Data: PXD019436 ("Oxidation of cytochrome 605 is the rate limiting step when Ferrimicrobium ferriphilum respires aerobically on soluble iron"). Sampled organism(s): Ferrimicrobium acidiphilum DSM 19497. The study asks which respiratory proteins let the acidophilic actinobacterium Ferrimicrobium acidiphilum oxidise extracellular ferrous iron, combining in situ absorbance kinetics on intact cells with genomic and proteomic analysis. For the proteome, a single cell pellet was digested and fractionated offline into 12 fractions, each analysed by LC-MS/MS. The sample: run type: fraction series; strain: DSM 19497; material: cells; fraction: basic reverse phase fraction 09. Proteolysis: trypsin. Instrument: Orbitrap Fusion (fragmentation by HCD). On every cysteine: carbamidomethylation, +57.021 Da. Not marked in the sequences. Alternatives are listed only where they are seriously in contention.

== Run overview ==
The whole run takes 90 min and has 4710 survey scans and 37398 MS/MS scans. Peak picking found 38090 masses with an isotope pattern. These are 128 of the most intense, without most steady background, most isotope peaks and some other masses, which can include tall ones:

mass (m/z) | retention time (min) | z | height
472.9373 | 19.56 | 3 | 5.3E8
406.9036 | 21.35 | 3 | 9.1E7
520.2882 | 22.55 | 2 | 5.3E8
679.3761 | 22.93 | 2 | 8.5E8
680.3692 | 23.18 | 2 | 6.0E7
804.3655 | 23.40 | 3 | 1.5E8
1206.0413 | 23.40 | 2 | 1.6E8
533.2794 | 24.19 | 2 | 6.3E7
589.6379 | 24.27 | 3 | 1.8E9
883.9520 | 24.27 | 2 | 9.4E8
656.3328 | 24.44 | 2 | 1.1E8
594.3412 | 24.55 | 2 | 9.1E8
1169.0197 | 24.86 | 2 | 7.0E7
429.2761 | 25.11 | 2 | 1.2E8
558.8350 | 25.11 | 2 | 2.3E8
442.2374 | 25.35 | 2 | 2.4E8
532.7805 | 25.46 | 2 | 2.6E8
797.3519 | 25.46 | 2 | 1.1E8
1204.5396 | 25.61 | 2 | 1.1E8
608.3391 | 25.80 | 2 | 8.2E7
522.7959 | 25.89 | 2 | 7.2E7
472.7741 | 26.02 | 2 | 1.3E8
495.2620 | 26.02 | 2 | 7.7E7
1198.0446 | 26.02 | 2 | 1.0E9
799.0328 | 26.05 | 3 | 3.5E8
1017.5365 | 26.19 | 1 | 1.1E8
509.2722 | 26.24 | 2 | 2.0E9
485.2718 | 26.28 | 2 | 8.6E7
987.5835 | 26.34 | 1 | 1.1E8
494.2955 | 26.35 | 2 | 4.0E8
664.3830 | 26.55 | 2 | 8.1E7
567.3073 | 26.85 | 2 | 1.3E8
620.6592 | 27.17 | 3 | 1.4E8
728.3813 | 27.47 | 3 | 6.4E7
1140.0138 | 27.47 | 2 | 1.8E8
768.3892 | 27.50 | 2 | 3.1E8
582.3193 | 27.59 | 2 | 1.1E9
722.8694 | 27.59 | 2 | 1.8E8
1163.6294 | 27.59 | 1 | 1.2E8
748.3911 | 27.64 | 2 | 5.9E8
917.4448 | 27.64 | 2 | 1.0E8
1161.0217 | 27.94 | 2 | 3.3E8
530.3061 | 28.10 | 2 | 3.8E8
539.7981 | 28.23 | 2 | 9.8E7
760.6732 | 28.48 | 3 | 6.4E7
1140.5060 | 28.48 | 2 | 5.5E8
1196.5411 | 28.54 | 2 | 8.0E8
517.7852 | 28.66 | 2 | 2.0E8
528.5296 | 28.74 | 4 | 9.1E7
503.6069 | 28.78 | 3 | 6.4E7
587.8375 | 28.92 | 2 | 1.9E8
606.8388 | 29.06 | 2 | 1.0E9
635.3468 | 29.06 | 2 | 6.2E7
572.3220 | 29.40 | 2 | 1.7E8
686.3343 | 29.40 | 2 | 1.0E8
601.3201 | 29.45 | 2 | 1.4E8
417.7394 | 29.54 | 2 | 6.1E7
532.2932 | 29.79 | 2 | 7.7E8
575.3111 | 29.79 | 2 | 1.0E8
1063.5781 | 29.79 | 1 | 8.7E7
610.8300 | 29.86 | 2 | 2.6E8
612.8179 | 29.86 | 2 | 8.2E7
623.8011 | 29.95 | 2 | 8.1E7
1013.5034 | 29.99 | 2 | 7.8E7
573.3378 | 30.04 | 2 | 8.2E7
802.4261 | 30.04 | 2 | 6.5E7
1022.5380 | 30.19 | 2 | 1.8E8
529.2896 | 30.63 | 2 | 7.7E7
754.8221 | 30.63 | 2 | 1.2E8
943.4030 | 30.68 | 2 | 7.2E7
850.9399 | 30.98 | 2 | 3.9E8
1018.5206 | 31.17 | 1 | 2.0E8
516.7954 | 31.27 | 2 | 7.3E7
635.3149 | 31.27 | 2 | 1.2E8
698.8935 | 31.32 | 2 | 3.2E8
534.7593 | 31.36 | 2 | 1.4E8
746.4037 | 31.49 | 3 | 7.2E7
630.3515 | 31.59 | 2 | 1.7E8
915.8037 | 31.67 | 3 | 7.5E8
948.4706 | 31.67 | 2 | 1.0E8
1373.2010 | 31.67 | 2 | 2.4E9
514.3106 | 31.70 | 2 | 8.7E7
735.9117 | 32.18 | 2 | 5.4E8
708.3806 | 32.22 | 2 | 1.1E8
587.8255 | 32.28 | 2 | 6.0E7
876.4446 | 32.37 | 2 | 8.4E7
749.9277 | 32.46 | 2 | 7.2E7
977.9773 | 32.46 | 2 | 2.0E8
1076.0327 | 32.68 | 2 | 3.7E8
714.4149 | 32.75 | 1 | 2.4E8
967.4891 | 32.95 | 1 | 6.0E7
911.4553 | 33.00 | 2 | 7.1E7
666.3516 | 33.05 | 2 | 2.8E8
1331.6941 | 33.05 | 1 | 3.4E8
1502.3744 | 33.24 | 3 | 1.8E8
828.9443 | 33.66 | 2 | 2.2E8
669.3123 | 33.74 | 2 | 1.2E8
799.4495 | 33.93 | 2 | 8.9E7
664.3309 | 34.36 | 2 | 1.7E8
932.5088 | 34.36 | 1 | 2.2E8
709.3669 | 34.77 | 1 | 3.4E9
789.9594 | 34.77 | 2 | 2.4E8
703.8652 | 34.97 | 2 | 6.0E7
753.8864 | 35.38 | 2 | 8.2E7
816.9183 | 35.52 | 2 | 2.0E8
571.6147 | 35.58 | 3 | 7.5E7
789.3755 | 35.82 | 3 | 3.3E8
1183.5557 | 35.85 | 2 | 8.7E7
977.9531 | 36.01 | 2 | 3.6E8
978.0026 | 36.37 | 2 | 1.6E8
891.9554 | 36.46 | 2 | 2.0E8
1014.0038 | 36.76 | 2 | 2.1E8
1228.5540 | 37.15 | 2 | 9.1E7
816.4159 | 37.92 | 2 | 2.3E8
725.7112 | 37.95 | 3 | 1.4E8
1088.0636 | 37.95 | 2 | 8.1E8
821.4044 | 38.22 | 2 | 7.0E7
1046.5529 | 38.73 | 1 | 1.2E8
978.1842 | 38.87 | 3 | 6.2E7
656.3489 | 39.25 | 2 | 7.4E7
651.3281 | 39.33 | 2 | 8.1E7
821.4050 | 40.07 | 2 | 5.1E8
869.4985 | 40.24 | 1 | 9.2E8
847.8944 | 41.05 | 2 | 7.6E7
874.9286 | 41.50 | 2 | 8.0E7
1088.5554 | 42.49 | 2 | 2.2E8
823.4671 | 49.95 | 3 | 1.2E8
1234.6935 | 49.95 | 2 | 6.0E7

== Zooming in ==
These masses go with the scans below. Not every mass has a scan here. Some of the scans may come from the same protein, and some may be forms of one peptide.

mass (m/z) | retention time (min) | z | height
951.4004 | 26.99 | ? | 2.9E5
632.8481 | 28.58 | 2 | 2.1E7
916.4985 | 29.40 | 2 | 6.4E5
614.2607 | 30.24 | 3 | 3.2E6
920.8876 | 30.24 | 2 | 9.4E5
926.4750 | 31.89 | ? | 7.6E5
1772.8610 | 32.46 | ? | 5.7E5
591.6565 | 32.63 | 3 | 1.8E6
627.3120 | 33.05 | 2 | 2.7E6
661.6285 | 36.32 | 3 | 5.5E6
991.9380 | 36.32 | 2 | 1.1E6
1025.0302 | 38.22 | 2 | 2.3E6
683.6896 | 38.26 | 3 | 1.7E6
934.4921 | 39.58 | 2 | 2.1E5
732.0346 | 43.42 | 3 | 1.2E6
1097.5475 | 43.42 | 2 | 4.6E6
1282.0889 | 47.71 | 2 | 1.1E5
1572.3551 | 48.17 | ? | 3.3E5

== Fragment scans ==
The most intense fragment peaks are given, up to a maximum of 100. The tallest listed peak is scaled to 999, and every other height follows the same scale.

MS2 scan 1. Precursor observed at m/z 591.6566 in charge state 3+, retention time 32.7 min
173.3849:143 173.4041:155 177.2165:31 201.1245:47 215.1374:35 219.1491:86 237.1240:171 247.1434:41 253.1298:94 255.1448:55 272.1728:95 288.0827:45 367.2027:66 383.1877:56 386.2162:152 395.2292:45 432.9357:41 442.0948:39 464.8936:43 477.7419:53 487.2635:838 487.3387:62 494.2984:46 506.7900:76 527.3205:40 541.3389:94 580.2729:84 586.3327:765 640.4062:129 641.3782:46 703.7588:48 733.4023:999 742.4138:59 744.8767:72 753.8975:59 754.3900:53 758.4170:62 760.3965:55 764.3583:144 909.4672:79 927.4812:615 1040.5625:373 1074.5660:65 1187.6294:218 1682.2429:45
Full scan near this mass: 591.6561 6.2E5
Peak annotations:
272.1728	y2
386.2162	y3
487.2635	y4
586.3327	y5
733.4023	y6
367.2027	y6 2+
541.3389	b5
640.4062	b6
927.4812	b9
1040.5625	b10
1187.6294	b11
255.1448	y2-NH3
909.4672	b9-H2O
201.1245	VT internal
219.1491	FV-CO internal
247.1434	FV internal
288.0827	GDD internal
Hits:
#1 GKIQ(deam)IVGDDIFVTNPR (0.95)

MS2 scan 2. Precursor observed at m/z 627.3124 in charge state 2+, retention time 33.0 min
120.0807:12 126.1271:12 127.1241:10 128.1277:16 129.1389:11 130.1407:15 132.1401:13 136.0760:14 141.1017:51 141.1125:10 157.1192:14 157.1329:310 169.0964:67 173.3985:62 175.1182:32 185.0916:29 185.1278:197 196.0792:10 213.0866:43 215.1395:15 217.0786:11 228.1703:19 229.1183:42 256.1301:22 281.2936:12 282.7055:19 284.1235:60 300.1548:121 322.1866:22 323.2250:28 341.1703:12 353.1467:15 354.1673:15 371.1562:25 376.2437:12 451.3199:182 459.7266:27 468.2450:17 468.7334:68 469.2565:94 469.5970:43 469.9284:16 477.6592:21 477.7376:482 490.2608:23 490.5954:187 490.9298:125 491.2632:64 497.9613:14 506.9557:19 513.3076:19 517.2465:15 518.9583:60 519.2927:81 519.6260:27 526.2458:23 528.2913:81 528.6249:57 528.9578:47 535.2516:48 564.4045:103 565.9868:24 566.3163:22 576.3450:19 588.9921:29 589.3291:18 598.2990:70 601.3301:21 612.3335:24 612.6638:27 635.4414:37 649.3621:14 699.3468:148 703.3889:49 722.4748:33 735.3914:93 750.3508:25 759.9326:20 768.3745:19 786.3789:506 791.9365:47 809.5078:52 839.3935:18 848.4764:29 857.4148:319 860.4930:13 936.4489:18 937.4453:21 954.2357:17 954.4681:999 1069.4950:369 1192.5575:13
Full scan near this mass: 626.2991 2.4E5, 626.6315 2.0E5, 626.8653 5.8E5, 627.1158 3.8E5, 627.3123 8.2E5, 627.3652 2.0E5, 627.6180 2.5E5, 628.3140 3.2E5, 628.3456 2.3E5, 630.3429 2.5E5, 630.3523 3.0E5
Peak annotations:
175.1182	y1
322.1866	y2
469.2565	y3
598.2990	y4
699.3468	y5
786.3789	y6
857.4148	y7
954.4681	y8
477.7376	y8 2+
1069.4950	y9
535.2516	y9 2+
185.1278	b2
300.1548	b3
468.2450	b5
341.1703	y5-H2O 2+
768.3745	y6-H2O
936.4489	y8-H2O
937.4453	y8-NH3
468.7334	y8-H2O 2+
526.2458	y9-H2O 2+
157.1329	a2
141.1017	PA-CO internal
169.0964	PA internal
185.0916	DP-CO internal
213.0866	DP internal
229.1183	LD internal
256.1301	PAS internal
284.1235	DPA internal
371.1562	DPAS internal
120.0807	imm(F)
Hits:
#1 ALDPASTEFFR (0.99)

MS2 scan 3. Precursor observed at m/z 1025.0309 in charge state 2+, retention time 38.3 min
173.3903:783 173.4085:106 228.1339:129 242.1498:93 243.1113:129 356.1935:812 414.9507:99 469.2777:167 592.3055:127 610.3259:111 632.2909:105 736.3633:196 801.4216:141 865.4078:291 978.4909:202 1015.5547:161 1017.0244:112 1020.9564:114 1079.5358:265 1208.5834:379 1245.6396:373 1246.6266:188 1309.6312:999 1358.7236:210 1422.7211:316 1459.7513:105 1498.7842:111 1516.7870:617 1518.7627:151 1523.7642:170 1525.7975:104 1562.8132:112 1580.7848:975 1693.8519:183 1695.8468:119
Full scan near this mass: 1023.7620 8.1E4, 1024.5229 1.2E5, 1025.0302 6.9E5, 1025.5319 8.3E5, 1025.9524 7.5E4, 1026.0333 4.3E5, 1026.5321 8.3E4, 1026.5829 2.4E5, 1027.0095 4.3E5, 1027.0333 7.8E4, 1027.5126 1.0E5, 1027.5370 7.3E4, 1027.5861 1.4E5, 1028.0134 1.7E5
Peak annotations:
736.3633	y6
865.4078	y7
978.4909	y8
1079.5358	y9
1208.5834	y10
1309.6312	y11
1422.7211	y12
1523.7642	y13
1580.7848	y14
228.1339	b2
356.1935	b3
469.2777	b4
1245.6396	y11-CH4SO
1358.7236	y12-CH4SO
1516.7870	y14-CH4SO
610.3259	b6-NH3
242.1498	QI internal
243.1113	NQ internal
Hits:
#1 LNQIGTLTETLETM(ox)ELAR (0.99)

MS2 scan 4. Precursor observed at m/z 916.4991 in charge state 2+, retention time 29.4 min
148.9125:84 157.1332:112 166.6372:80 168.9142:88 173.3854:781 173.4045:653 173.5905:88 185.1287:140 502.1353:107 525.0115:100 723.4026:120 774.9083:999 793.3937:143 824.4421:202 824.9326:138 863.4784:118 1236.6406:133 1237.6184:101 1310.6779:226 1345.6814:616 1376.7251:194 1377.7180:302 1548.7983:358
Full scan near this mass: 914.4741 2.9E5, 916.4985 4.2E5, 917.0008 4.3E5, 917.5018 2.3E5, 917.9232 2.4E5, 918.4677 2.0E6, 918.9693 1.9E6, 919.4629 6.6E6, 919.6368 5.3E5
Peak annotations:
863.4784	y7
1236.6406	y11
1548.7983	y15
774.9083	y15 2+
824.4421	y16 2+
185.1287	b2
157.1332	a2
Hits:
#1 AIVPSGASTGKFEAVELR (0.60)

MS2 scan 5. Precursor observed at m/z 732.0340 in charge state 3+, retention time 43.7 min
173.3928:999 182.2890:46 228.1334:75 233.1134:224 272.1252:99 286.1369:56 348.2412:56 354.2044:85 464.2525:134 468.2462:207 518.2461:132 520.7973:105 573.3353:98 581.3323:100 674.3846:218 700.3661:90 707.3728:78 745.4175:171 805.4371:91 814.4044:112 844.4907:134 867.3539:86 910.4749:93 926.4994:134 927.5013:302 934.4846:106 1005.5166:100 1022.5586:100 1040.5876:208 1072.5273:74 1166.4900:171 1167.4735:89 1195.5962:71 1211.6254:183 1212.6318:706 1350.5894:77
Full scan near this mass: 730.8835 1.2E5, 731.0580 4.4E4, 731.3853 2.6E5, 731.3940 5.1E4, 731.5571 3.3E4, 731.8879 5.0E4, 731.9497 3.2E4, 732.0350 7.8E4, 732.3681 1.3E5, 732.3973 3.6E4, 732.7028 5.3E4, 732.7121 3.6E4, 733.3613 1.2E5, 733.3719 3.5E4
Peak annotations:
573.3353	y6
674.3846	y7
745.4175	y8
844.4907	y9
910.4749	y18 2+
1166.4900	b11
1350.5894	b13
Hits:
#1 SGETEDTFIADLAVATGAGQIK (0.90)

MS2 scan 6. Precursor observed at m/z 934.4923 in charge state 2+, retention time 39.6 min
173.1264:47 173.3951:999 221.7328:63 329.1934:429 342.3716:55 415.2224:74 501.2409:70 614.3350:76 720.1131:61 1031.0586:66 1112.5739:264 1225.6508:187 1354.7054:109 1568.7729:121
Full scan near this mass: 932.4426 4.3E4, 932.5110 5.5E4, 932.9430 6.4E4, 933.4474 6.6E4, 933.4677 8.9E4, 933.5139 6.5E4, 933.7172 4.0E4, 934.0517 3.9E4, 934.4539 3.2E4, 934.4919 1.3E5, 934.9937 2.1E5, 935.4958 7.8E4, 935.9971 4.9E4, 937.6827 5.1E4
Peak annotations:
329.1934	y3
501.2409	y5
614.3350	y6
1112.5739	y11
1225.6508	y12
1354.7054	y13
1568.7729	y15
415.2224	b4
173.1264	a2
Hits:
#1 SLVDVELGQEALLGDPGR (0.90)

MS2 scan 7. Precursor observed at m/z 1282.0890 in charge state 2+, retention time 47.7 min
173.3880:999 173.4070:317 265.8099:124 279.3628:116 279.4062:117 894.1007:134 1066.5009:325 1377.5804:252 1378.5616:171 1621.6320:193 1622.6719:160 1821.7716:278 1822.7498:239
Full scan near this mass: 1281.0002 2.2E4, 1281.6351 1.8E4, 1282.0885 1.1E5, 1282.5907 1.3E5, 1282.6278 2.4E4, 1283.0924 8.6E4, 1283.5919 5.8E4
Peak annotations:
1377.5804	y11
1621.6320	y13
1821.7716	y15
Hits:
#1 VDAFPIVSIEDPMAEEDWEGWK (0.60)

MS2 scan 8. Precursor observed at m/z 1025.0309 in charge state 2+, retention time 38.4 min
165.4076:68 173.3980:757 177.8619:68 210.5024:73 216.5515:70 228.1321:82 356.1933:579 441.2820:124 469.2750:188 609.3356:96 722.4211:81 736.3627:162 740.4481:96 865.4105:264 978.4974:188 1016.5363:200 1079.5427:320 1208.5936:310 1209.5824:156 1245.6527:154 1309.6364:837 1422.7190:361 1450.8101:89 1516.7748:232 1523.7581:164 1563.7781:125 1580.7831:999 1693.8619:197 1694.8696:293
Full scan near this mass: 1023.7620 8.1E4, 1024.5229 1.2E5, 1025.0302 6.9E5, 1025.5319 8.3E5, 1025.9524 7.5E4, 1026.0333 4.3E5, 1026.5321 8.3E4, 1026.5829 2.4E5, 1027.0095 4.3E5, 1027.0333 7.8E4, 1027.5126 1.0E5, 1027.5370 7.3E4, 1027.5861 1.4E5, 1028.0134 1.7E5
Same precursor as scan 3 and at about the same time. The peaks in common include scan 3's y7, y8, y9, y10, y11, y12, y13 and y14.
Peak annotations:
736.3627	y6
865.4105	y7
978.4974	y8
1079.5427	y9
1208.5936	y10
1309.6364	y11
1422.7190	y12
1523.7581	y13
1580.7831	y14
1693.8619	y15
228.1321	b2
356.1933	b3
469.2750	b4
1563.7781	y14-NH3
609.3356	b6-H2O
722.4211	b7-H2O
441.2820	a4
1016.5363	parent-NH3 2+
1694.8696	y15 13C
Hits:
#1 LNQIGTLTETLETM(ox)ELAR (0.99)

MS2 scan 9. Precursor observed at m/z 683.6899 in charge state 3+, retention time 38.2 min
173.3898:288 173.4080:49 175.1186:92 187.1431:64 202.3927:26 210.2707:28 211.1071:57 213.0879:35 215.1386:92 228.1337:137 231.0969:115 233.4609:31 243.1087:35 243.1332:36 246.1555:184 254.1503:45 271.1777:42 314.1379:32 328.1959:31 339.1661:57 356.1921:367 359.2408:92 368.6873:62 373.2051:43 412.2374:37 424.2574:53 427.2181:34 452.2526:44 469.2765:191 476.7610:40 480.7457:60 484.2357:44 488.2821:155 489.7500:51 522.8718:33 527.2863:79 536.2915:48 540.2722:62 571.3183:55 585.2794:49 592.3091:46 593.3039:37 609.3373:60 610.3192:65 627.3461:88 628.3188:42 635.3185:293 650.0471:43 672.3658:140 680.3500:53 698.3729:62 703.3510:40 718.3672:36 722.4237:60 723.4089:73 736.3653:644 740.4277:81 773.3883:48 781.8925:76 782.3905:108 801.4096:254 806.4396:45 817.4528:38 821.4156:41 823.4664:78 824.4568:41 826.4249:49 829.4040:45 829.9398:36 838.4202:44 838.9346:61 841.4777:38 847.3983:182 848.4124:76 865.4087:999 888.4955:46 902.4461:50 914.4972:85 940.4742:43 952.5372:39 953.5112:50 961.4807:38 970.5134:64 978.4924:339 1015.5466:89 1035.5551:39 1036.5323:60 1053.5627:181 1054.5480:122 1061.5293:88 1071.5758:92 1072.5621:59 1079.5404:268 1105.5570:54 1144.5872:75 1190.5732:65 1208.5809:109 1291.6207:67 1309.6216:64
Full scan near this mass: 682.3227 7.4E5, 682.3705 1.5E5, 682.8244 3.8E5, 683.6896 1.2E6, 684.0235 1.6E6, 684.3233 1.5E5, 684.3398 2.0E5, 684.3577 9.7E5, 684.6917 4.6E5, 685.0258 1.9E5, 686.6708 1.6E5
Same neutral mass as scan 3, at another charge and at about the same time. The peaks in common include that scan's b3, b4, y6, y7, y8, y9, y10 and y11.
Peak annotations:
175.1186	y1
246.1555	y2
359.2408	y3
488.2821	y4
635.3185	y5
736.3653	y6
368.6873	y6 2+
865.4087	y7
978.4924	y8
489.7500	y8 2+
1079.5404	y9
540.2722	y9 2+
1208.5809	y10
1309.6216	y11
228.1337	b2
356.1921	b3
469.2765	b4
627.3461	b6
740.4277	b7
841.4777	b8
970.5134	b9
1071.5758	b10
571.3183	y5-CH4SO
672.3658	y6-CH4SO
801.4096	y7-CH4SO
847.3983	y7-H2O
914.4972	y8-CH4SO
480.7457	y8-H2O 2+
1015.5466	y9-CH4SO
1061.5293	y9-H2O
1144.5872	y10-CH4SO
1190.5732	y10-H2O
1291.6207	y11-H2O
703.3510	y12-NH3 2+
781.8925	y14-H2O 2+
211.1071	b2-NH3
339.1661	b3-NH3
452.2526	b4-NH3
609.3373	b6-H2O
610.3192	b6-NH3
722.4237	b7-H2O
723.4089	b7-NH3
823.4664	b8-H2O
824.4568	b8-NH3
1053.5627	b10-H2O
1054.5480	b10-NH3
328.1959	a3
187.1431	TL-CO internal
213.0879	TE-H2O internal
215.1386	TL internal
231.0969	TE internal
243.1087	NQ internal
243.1332	LE internal
373.2051	GTLT internal
782.3905	y14-H2O 2+ 13C
Hits:
#1 LNQIGTLTETLETM(ox)ELAR (0.99)

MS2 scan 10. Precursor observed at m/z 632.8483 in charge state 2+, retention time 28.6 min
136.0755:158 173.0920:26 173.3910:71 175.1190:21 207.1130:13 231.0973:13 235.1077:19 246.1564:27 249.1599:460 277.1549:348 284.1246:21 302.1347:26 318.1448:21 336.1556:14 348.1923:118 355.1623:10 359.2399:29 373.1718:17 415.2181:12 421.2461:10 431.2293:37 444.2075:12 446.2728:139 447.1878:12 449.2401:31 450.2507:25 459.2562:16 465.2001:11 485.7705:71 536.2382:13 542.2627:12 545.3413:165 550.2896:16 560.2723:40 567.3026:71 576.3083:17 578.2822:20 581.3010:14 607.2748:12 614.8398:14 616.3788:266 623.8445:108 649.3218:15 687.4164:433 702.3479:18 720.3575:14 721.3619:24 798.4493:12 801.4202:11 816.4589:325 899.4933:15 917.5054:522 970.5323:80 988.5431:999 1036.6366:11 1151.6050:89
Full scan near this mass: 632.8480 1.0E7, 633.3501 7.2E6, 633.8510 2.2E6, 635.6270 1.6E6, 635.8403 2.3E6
Peak annotations:
175.1190	y1
246.1564	y2
359.2399	y3
446.2728	y4
545.3413	y5
616.3788	y6
687.4164	y7
816.4589	y8
917.5054	y9
459.2562	y9 2+
988.5431	y10
1151.6050	y11
576.3083	y11 2+
277.1549	b2
348.1923	b3
449.2401	b4
578.2822	b5
649.3218	b6
720.3575	b7
798.4493	y8-H2O
899.4933	y9-H2O
450.2507	y9-H2O 2+
970.5323	y10-H2O
485.7705	y10-H2O 2+
567.3026	y11-H2O 2+
431.2293	b4-H2O
560.2723	b5-H2O
702.3479	b7-H2O
801.4202	b8-H2O
249.1599	a2
421.2461	a4
550.2896	a5
623.8445	parent-H2O 2+
173.0920	AT internal
207.1130	YA-CO internal
231.0973	TE internal
235.1077	YA internal
284.1246	ATE-H2O internal
302.1347	ATE internal
318.1448	YAT-H2O internal
336.1556	YAT internal
373.1718	ATEA internal
465.2001	YATE internal
136.0755	imm(Y)
Hits:
#1 LYATEAAVSIAR (0.99)

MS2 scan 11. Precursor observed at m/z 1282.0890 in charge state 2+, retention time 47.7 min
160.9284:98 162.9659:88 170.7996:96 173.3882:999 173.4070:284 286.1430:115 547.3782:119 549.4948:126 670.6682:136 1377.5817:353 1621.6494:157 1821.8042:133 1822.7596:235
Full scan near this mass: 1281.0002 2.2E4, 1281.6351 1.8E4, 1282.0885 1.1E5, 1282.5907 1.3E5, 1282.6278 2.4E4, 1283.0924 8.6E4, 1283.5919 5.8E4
Peak annotations:
1377.5817	y11
1621.6494	y13
286.1430	b3
Hits:
#1 VDAFPIVSIEDPMAEEDWEGWK (0.60)

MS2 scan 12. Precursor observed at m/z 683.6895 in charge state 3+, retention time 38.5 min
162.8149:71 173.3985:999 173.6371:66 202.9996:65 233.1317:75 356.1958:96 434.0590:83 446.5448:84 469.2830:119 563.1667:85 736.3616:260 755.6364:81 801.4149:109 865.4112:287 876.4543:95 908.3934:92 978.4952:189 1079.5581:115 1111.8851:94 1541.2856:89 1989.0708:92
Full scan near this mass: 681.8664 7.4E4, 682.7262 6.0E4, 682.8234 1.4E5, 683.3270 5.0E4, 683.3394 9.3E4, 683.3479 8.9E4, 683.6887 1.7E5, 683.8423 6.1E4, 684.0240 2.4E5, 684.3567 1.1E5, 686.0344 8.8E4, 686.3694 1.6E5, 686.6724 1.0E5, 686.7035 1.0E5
Same neutral mass as scan 3, in a different charge state and at about the same time. Recurring here: scan 3's b3, b4, y6, y7, y8 and y9.
Peak annotations:
736.3616	y6
865.4112	y7
978.4952	y8
1079.5581	y9
356.1958	b3
469.2830	b4
801.4149	y7-CH4SO
Hits:
#1 LNQIGTLTETLETM(ox)ELAR (0.90)

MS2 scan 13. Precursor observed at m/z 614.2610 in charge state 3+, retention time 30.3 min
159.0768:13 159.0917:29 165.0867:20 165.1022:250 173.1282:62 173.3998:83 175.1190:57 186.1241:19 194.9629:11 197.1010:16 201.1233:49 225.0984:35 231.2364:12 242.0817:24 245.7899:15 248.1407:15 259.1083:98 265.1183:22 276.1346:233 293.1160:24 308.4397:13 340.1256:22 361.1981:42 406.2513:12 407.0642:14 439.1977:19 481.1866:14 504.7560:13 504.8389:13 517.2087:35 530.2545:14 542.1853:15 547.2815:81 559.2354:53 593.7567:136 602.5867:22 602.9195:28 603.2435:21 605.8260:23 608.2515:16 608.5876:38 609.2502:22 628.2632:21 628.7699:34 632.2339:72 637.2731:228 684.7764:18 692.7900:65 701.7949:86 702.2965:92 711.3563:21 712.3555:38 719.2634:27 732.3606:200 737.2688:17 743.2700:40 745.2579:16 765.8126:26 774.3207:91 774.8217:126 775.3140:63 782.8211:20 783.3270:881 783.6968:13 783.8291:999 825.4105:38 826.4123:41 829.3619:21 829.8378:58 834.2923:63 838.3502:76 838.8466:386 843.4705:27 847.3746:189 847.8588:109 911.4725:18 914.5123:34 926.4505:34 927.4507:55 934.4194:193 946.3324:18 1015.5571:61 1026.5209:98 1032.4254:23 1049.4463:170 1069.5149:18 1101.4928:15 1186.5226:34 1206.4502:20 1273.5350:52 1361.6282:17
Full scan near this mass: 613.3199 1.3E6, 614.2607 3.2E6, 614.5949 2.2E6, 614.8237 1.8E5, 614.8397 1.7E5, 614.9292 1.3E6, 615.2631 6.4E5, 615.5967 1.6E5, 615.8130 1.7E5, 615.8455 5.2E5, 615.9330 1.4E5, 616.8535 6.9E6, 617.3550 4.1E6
Peak annotations:
175.1190	y1
361.1981	y2
547.2815	y3
732.3606	y5
934.4194	y7
1049.4463	y8
593.7567	y9 2+
1273.5350	y10
637.2731	y10 2+
701.7949	y11 2+
783.3270	y12 2+
276.1346	b2
439.1977	b3
530.2545	y3-NH3
1032.4254	y8-NH3
628.2632	y10-H2O 2+
692.7900	y11-H2O 2+
774.8217	y12-NH3 2+
838.3502	y13-H2O 2+
838.8466	y13-NH3 2+
259.1083	b2-NH3
774.3207	b6-H2O
775.3140	b6-NH3
248.1407	a2
608.2515	parent-H2O 3+
608.5876	parent-NH3 3+
225.0984	SH internal
265.1183	YE-CO internal
293.1160	YE internal
340.1256	SHD internal
517.2087	YESH internal
159.0917	imm(W)
702.2965	y11 2+ 13C
783.8291	y12 2+ 13C
Hits:
#1 FQYESHDSN(deam)GQWWR (0.99)

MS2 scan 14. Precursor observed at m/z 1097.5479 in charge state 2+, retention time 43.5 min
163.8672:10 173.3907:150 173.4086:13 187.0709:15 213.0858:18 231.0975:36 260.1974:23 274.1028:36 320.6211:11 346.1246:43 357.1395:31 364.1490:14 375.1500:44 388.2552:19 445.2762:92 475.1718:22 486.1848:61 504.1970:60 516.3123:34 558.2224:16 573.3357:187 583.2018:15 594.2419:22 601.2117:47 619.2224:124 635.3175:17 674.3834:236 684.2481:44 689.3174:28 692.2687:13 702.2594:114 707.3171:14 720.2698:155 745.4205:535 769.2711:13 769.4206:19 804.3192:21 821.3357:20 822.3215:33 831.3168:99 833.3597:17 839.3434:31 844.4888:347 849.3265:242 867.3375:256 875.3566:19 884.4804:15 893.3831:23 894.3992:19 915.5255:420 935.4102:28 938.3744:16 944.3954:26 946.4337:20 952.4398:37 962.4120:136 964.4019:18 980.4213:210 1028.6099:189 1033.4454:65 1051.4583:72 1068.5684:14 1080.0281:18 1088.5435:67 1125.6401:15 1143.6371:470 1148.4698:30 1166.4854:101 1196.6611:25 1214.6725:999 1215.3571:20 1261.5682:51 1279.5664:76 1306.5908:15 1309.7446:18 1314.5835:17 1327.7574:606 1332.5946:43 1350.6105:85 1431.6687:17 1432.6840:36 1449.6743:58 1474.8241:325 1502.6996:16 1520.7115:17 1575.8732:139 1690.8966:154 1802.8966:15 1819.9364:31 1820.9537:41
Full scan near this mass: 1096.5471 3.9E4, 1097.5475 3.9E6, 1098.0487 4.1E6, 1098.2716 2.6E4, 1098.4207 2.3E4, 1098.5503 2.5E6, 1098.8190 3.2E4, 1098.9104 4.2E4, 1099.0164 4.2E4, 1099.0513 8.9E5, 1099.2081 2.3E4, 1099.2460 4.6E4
The same neutral mass as scan 5, at another charge and at about the same time. Shared peaks include that scan's b11, b13, y6, y7, y8 and y9.
Peak annotations:
260.1974	y2
388.2552	y3
445.2762	y4
516.3123	y5
573.3357	y6
674.3834	y7
745.4205	y8
844.4888	y9
915.5255	y10
1028.6099	y11
1143.6371	y12
1214.6725	y13
1327.7574	y14
1474.8241	y15
1575.8732	y16
1690.8966	y17
1819.9364	y18
274.1028	b3
375.1500	b4
504.1970	b5
619.2224	b6
720.2698	b7
867.3375	b8
980.4213	b9
1051.4583	b10
1166.4854	b11
1279.5664	b12
1350.6105	b13
1449.6743	b14
1520.7115	b15
1196.6611	y13-H2O
1309.7446	y14-H2O
357.1395	b4-H2O
486.1848	b5-H2O
601.2117	b6-H2O
702.2594	b7-H2O
849.3265	b8-H2O
962.4120	b9-H2O
1033.4454	b10-H2O
1148.4698	b11-H2O
1261.5682	b12-H2O
1332.5946	b13-H2O
1431.6687	b14-H2O
1502.6996	b15-H2O
692.2687	a7
839.3434	a8
1088.5435	parent-H2O 2+
187.0709	GE internal
213.0858	ET-H2O internal
231.0975	ET internal
346.1246	TED internal
364.1490	DTF internal
1820.9537	y18 13C
Hits:
#1 SGETEDTFIADLAVATGAGQIK (0.99)

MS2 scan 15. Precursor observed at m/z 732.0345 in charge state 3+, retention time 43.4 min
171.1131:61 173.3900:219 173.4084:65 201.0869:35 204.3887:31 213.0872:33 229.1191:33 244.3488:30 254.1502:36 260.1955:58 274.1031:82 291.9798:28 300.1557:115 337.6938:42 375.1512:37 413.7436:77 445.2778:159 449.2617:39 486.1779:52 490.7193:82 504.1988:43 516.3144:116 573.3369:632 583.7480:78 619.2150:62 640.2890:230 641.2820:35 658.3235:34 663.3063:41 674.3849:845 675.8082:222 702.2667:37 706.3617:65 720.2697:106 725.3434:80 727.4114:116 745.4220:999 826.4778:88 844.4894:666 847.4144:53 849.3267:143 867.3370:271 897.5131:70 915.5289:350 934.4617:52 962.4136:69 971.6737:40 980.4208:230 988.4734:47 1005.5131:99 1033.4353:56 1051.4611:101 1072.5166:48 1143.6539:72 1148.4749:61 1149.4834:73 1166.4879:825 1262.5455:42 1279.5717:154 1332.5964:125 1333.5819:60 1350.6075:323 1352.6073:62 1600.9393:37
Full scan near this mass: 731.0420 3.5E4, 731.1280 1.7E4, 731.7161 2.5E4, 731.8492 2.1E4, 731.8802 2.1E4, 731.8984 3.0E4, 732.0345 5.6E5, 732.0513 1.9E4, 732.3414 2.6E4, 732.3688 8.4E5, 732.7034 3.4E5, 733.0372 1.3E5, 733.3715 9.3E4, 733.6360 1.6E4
The same neutral mass as scan 14, in a different charge state and at about the same time. The peaks in common include that scan's y2, y4, y5, y6, y7, y8, y9 and y10.
Peak annotations:
260.1955	y2
445.2778	y4
516.3144	y5
573.3369	y6
674.3849	y7
337.6938	y7 2+
745.4220	y8
844.4894	y9
915.5289	y10
274.1031	b3
375.1512	b4
504.1988	b5
720.2697	b7
867.3370	b8
980.4208	b9
1051.4611	b10
1166.4879	b11
1279.5717	b12
1350.6075	b13
727.4114	y8-H2O
826.4778	y9-H2O
413.7436	y9-H2O 2+
897.5131	y10-H2O
449.2617	y10-H2O 2+
849.3267	b8-H2O
962.4136	b9-H2O
1148.4749	b11-H2O
1332.5964	b13-H2O
171.1131	AV internal
229.1191	DL internal
300.1557	IAD internal
1149.4834	b11-H2O 13C
Hits:
#1 SGETEDTFIADLAVATGAGQIK (0.99)

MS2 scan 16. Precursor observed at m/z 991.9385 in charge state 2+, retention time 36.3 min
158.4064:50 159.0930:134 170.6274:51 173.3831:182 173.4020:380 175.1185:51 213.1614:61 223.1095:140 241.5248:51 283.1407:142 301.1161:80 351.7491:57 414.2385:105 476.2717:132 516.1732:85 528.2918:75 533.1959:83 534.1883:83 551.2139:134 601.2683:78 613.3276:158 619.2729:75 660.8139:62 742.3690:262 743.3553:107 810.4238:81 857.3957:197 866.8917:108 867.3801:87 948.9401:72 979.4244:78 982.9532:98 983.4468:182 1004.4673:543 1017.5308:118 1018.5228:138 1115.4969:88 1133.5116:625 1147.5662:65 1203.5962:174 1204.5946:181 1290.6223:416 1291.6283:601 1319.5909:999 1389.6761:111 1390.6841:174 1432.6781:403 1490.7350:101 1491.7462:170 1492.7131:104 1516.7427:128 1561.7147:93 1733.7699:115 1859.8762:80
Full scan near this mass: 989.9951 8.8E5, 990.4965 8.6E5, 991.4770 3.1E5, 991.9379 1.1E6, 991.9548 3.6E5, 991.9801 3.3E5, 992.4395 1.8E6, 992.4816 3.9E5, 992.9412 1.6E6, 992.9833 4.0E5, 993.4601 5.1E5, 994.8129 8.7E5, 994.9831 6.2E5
Peak annotations:
175.1185	y1
476.2717	y4
613.3276	y5
742.3690	y6
857.3957	y7
1004.4673	y8
1133.5116	y9
1319.5909	y10
1432.6781	y11
1561.7147	y12
866.8917	y14 2+
551.2139	b5
979.4244	b8
1115.4969	y9-H2O
533.1959	b5-H2O
534.1883	b5-NH3
223.1095	a2
982.9532	parent-H2O 2+
301.1161	GNE internal
159.0930	imm(W)
983.4468	parent-H2O 2+ 13C
Hits:
#1 SYGNELWEFDEHGLMR (0.99)
Apparently also in the isolation window: FGWTTVSGEGSEEEVVLR, 2+, precursor 991.48. Ions: y9 1017.5308, y11 1203.5962, y12 1290.6223, y14 1490.7350

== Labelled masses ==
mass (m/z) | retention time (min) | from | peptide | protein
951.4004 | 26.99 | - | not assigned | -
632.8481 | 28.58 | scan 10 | LYATEAAVSIAR | mmgC1
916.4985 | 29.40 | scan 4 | AIVPSGASTGKFEAVELR (uncertain) | eno, if the peptide is right
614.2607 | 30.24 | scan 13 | FQYESHDSN(deam)GQWWR | SnoaL-like domain protein (A0A0D8FV33)
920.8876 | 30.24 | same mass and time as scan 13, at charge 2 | FQYESHDSN(deam)GQWWR | SnoaL-like domain protein (A0A0D8FV33)
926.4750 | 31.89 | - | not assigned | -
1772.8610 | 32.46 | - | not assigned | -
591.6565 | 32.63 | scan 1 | GKIQ(deam)IVGDDIFVTNPR | eno
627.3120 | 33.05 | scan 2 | ALDPASTEFFR | eno
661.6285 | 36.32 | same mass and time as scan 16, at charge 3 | SYGNELWEFDEHGLMR | SnoaL-like domain protein (A0A0D8FV33)
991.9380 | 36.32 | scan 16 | SYGNELWEFDEHGLMR | SnoaL-like domain protein (A0A0D8FV33)
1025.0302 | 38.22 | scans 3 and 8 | LNQIGTLTETLETM(ox)ELAR | eno
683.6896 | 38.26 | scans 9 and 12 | LNQIGTLTETLETM(ox)ELAR | eno
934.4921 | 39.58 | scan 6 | SLVDVELGQEALLGDPGR | mmgC1
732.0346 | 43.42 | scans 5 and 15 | SGETEDTFIADLAVATGAGQIK | eno
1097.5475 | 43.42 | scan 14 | SGETEDTFIADLAVATGAGQIK | eno
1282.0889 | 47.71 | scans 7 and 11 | VDAFPIVSIEDPMAEEDWEGWK (uncertain) | eno, if the peptide is right
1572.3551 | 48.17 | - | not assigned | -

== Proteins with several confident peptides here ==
- Scans 1, 2, 3, 5, 8, 9, 12, 14 and 15: 4 peptides of Enolase (eno, A0A0D8FVC8). These scans cover residues 243-253, 308-323, 341-358 and 370-391 of its 428 residues. Scans 4, 7 and 11 may belong here too.
- Scans 6 and 10: 2 peptides of Acyl-CoA dehydrogenase (mmgC1, A0A0D8FYY9). These scans cover residues 210-227 and 318-329 of its 379 residues.
- Scans 13 and 16: 2 peptides of SnoaL-like domain protein (FEAC_10700, A0A0D8FV33). These scans cover residues 90-119 of its 153 residues.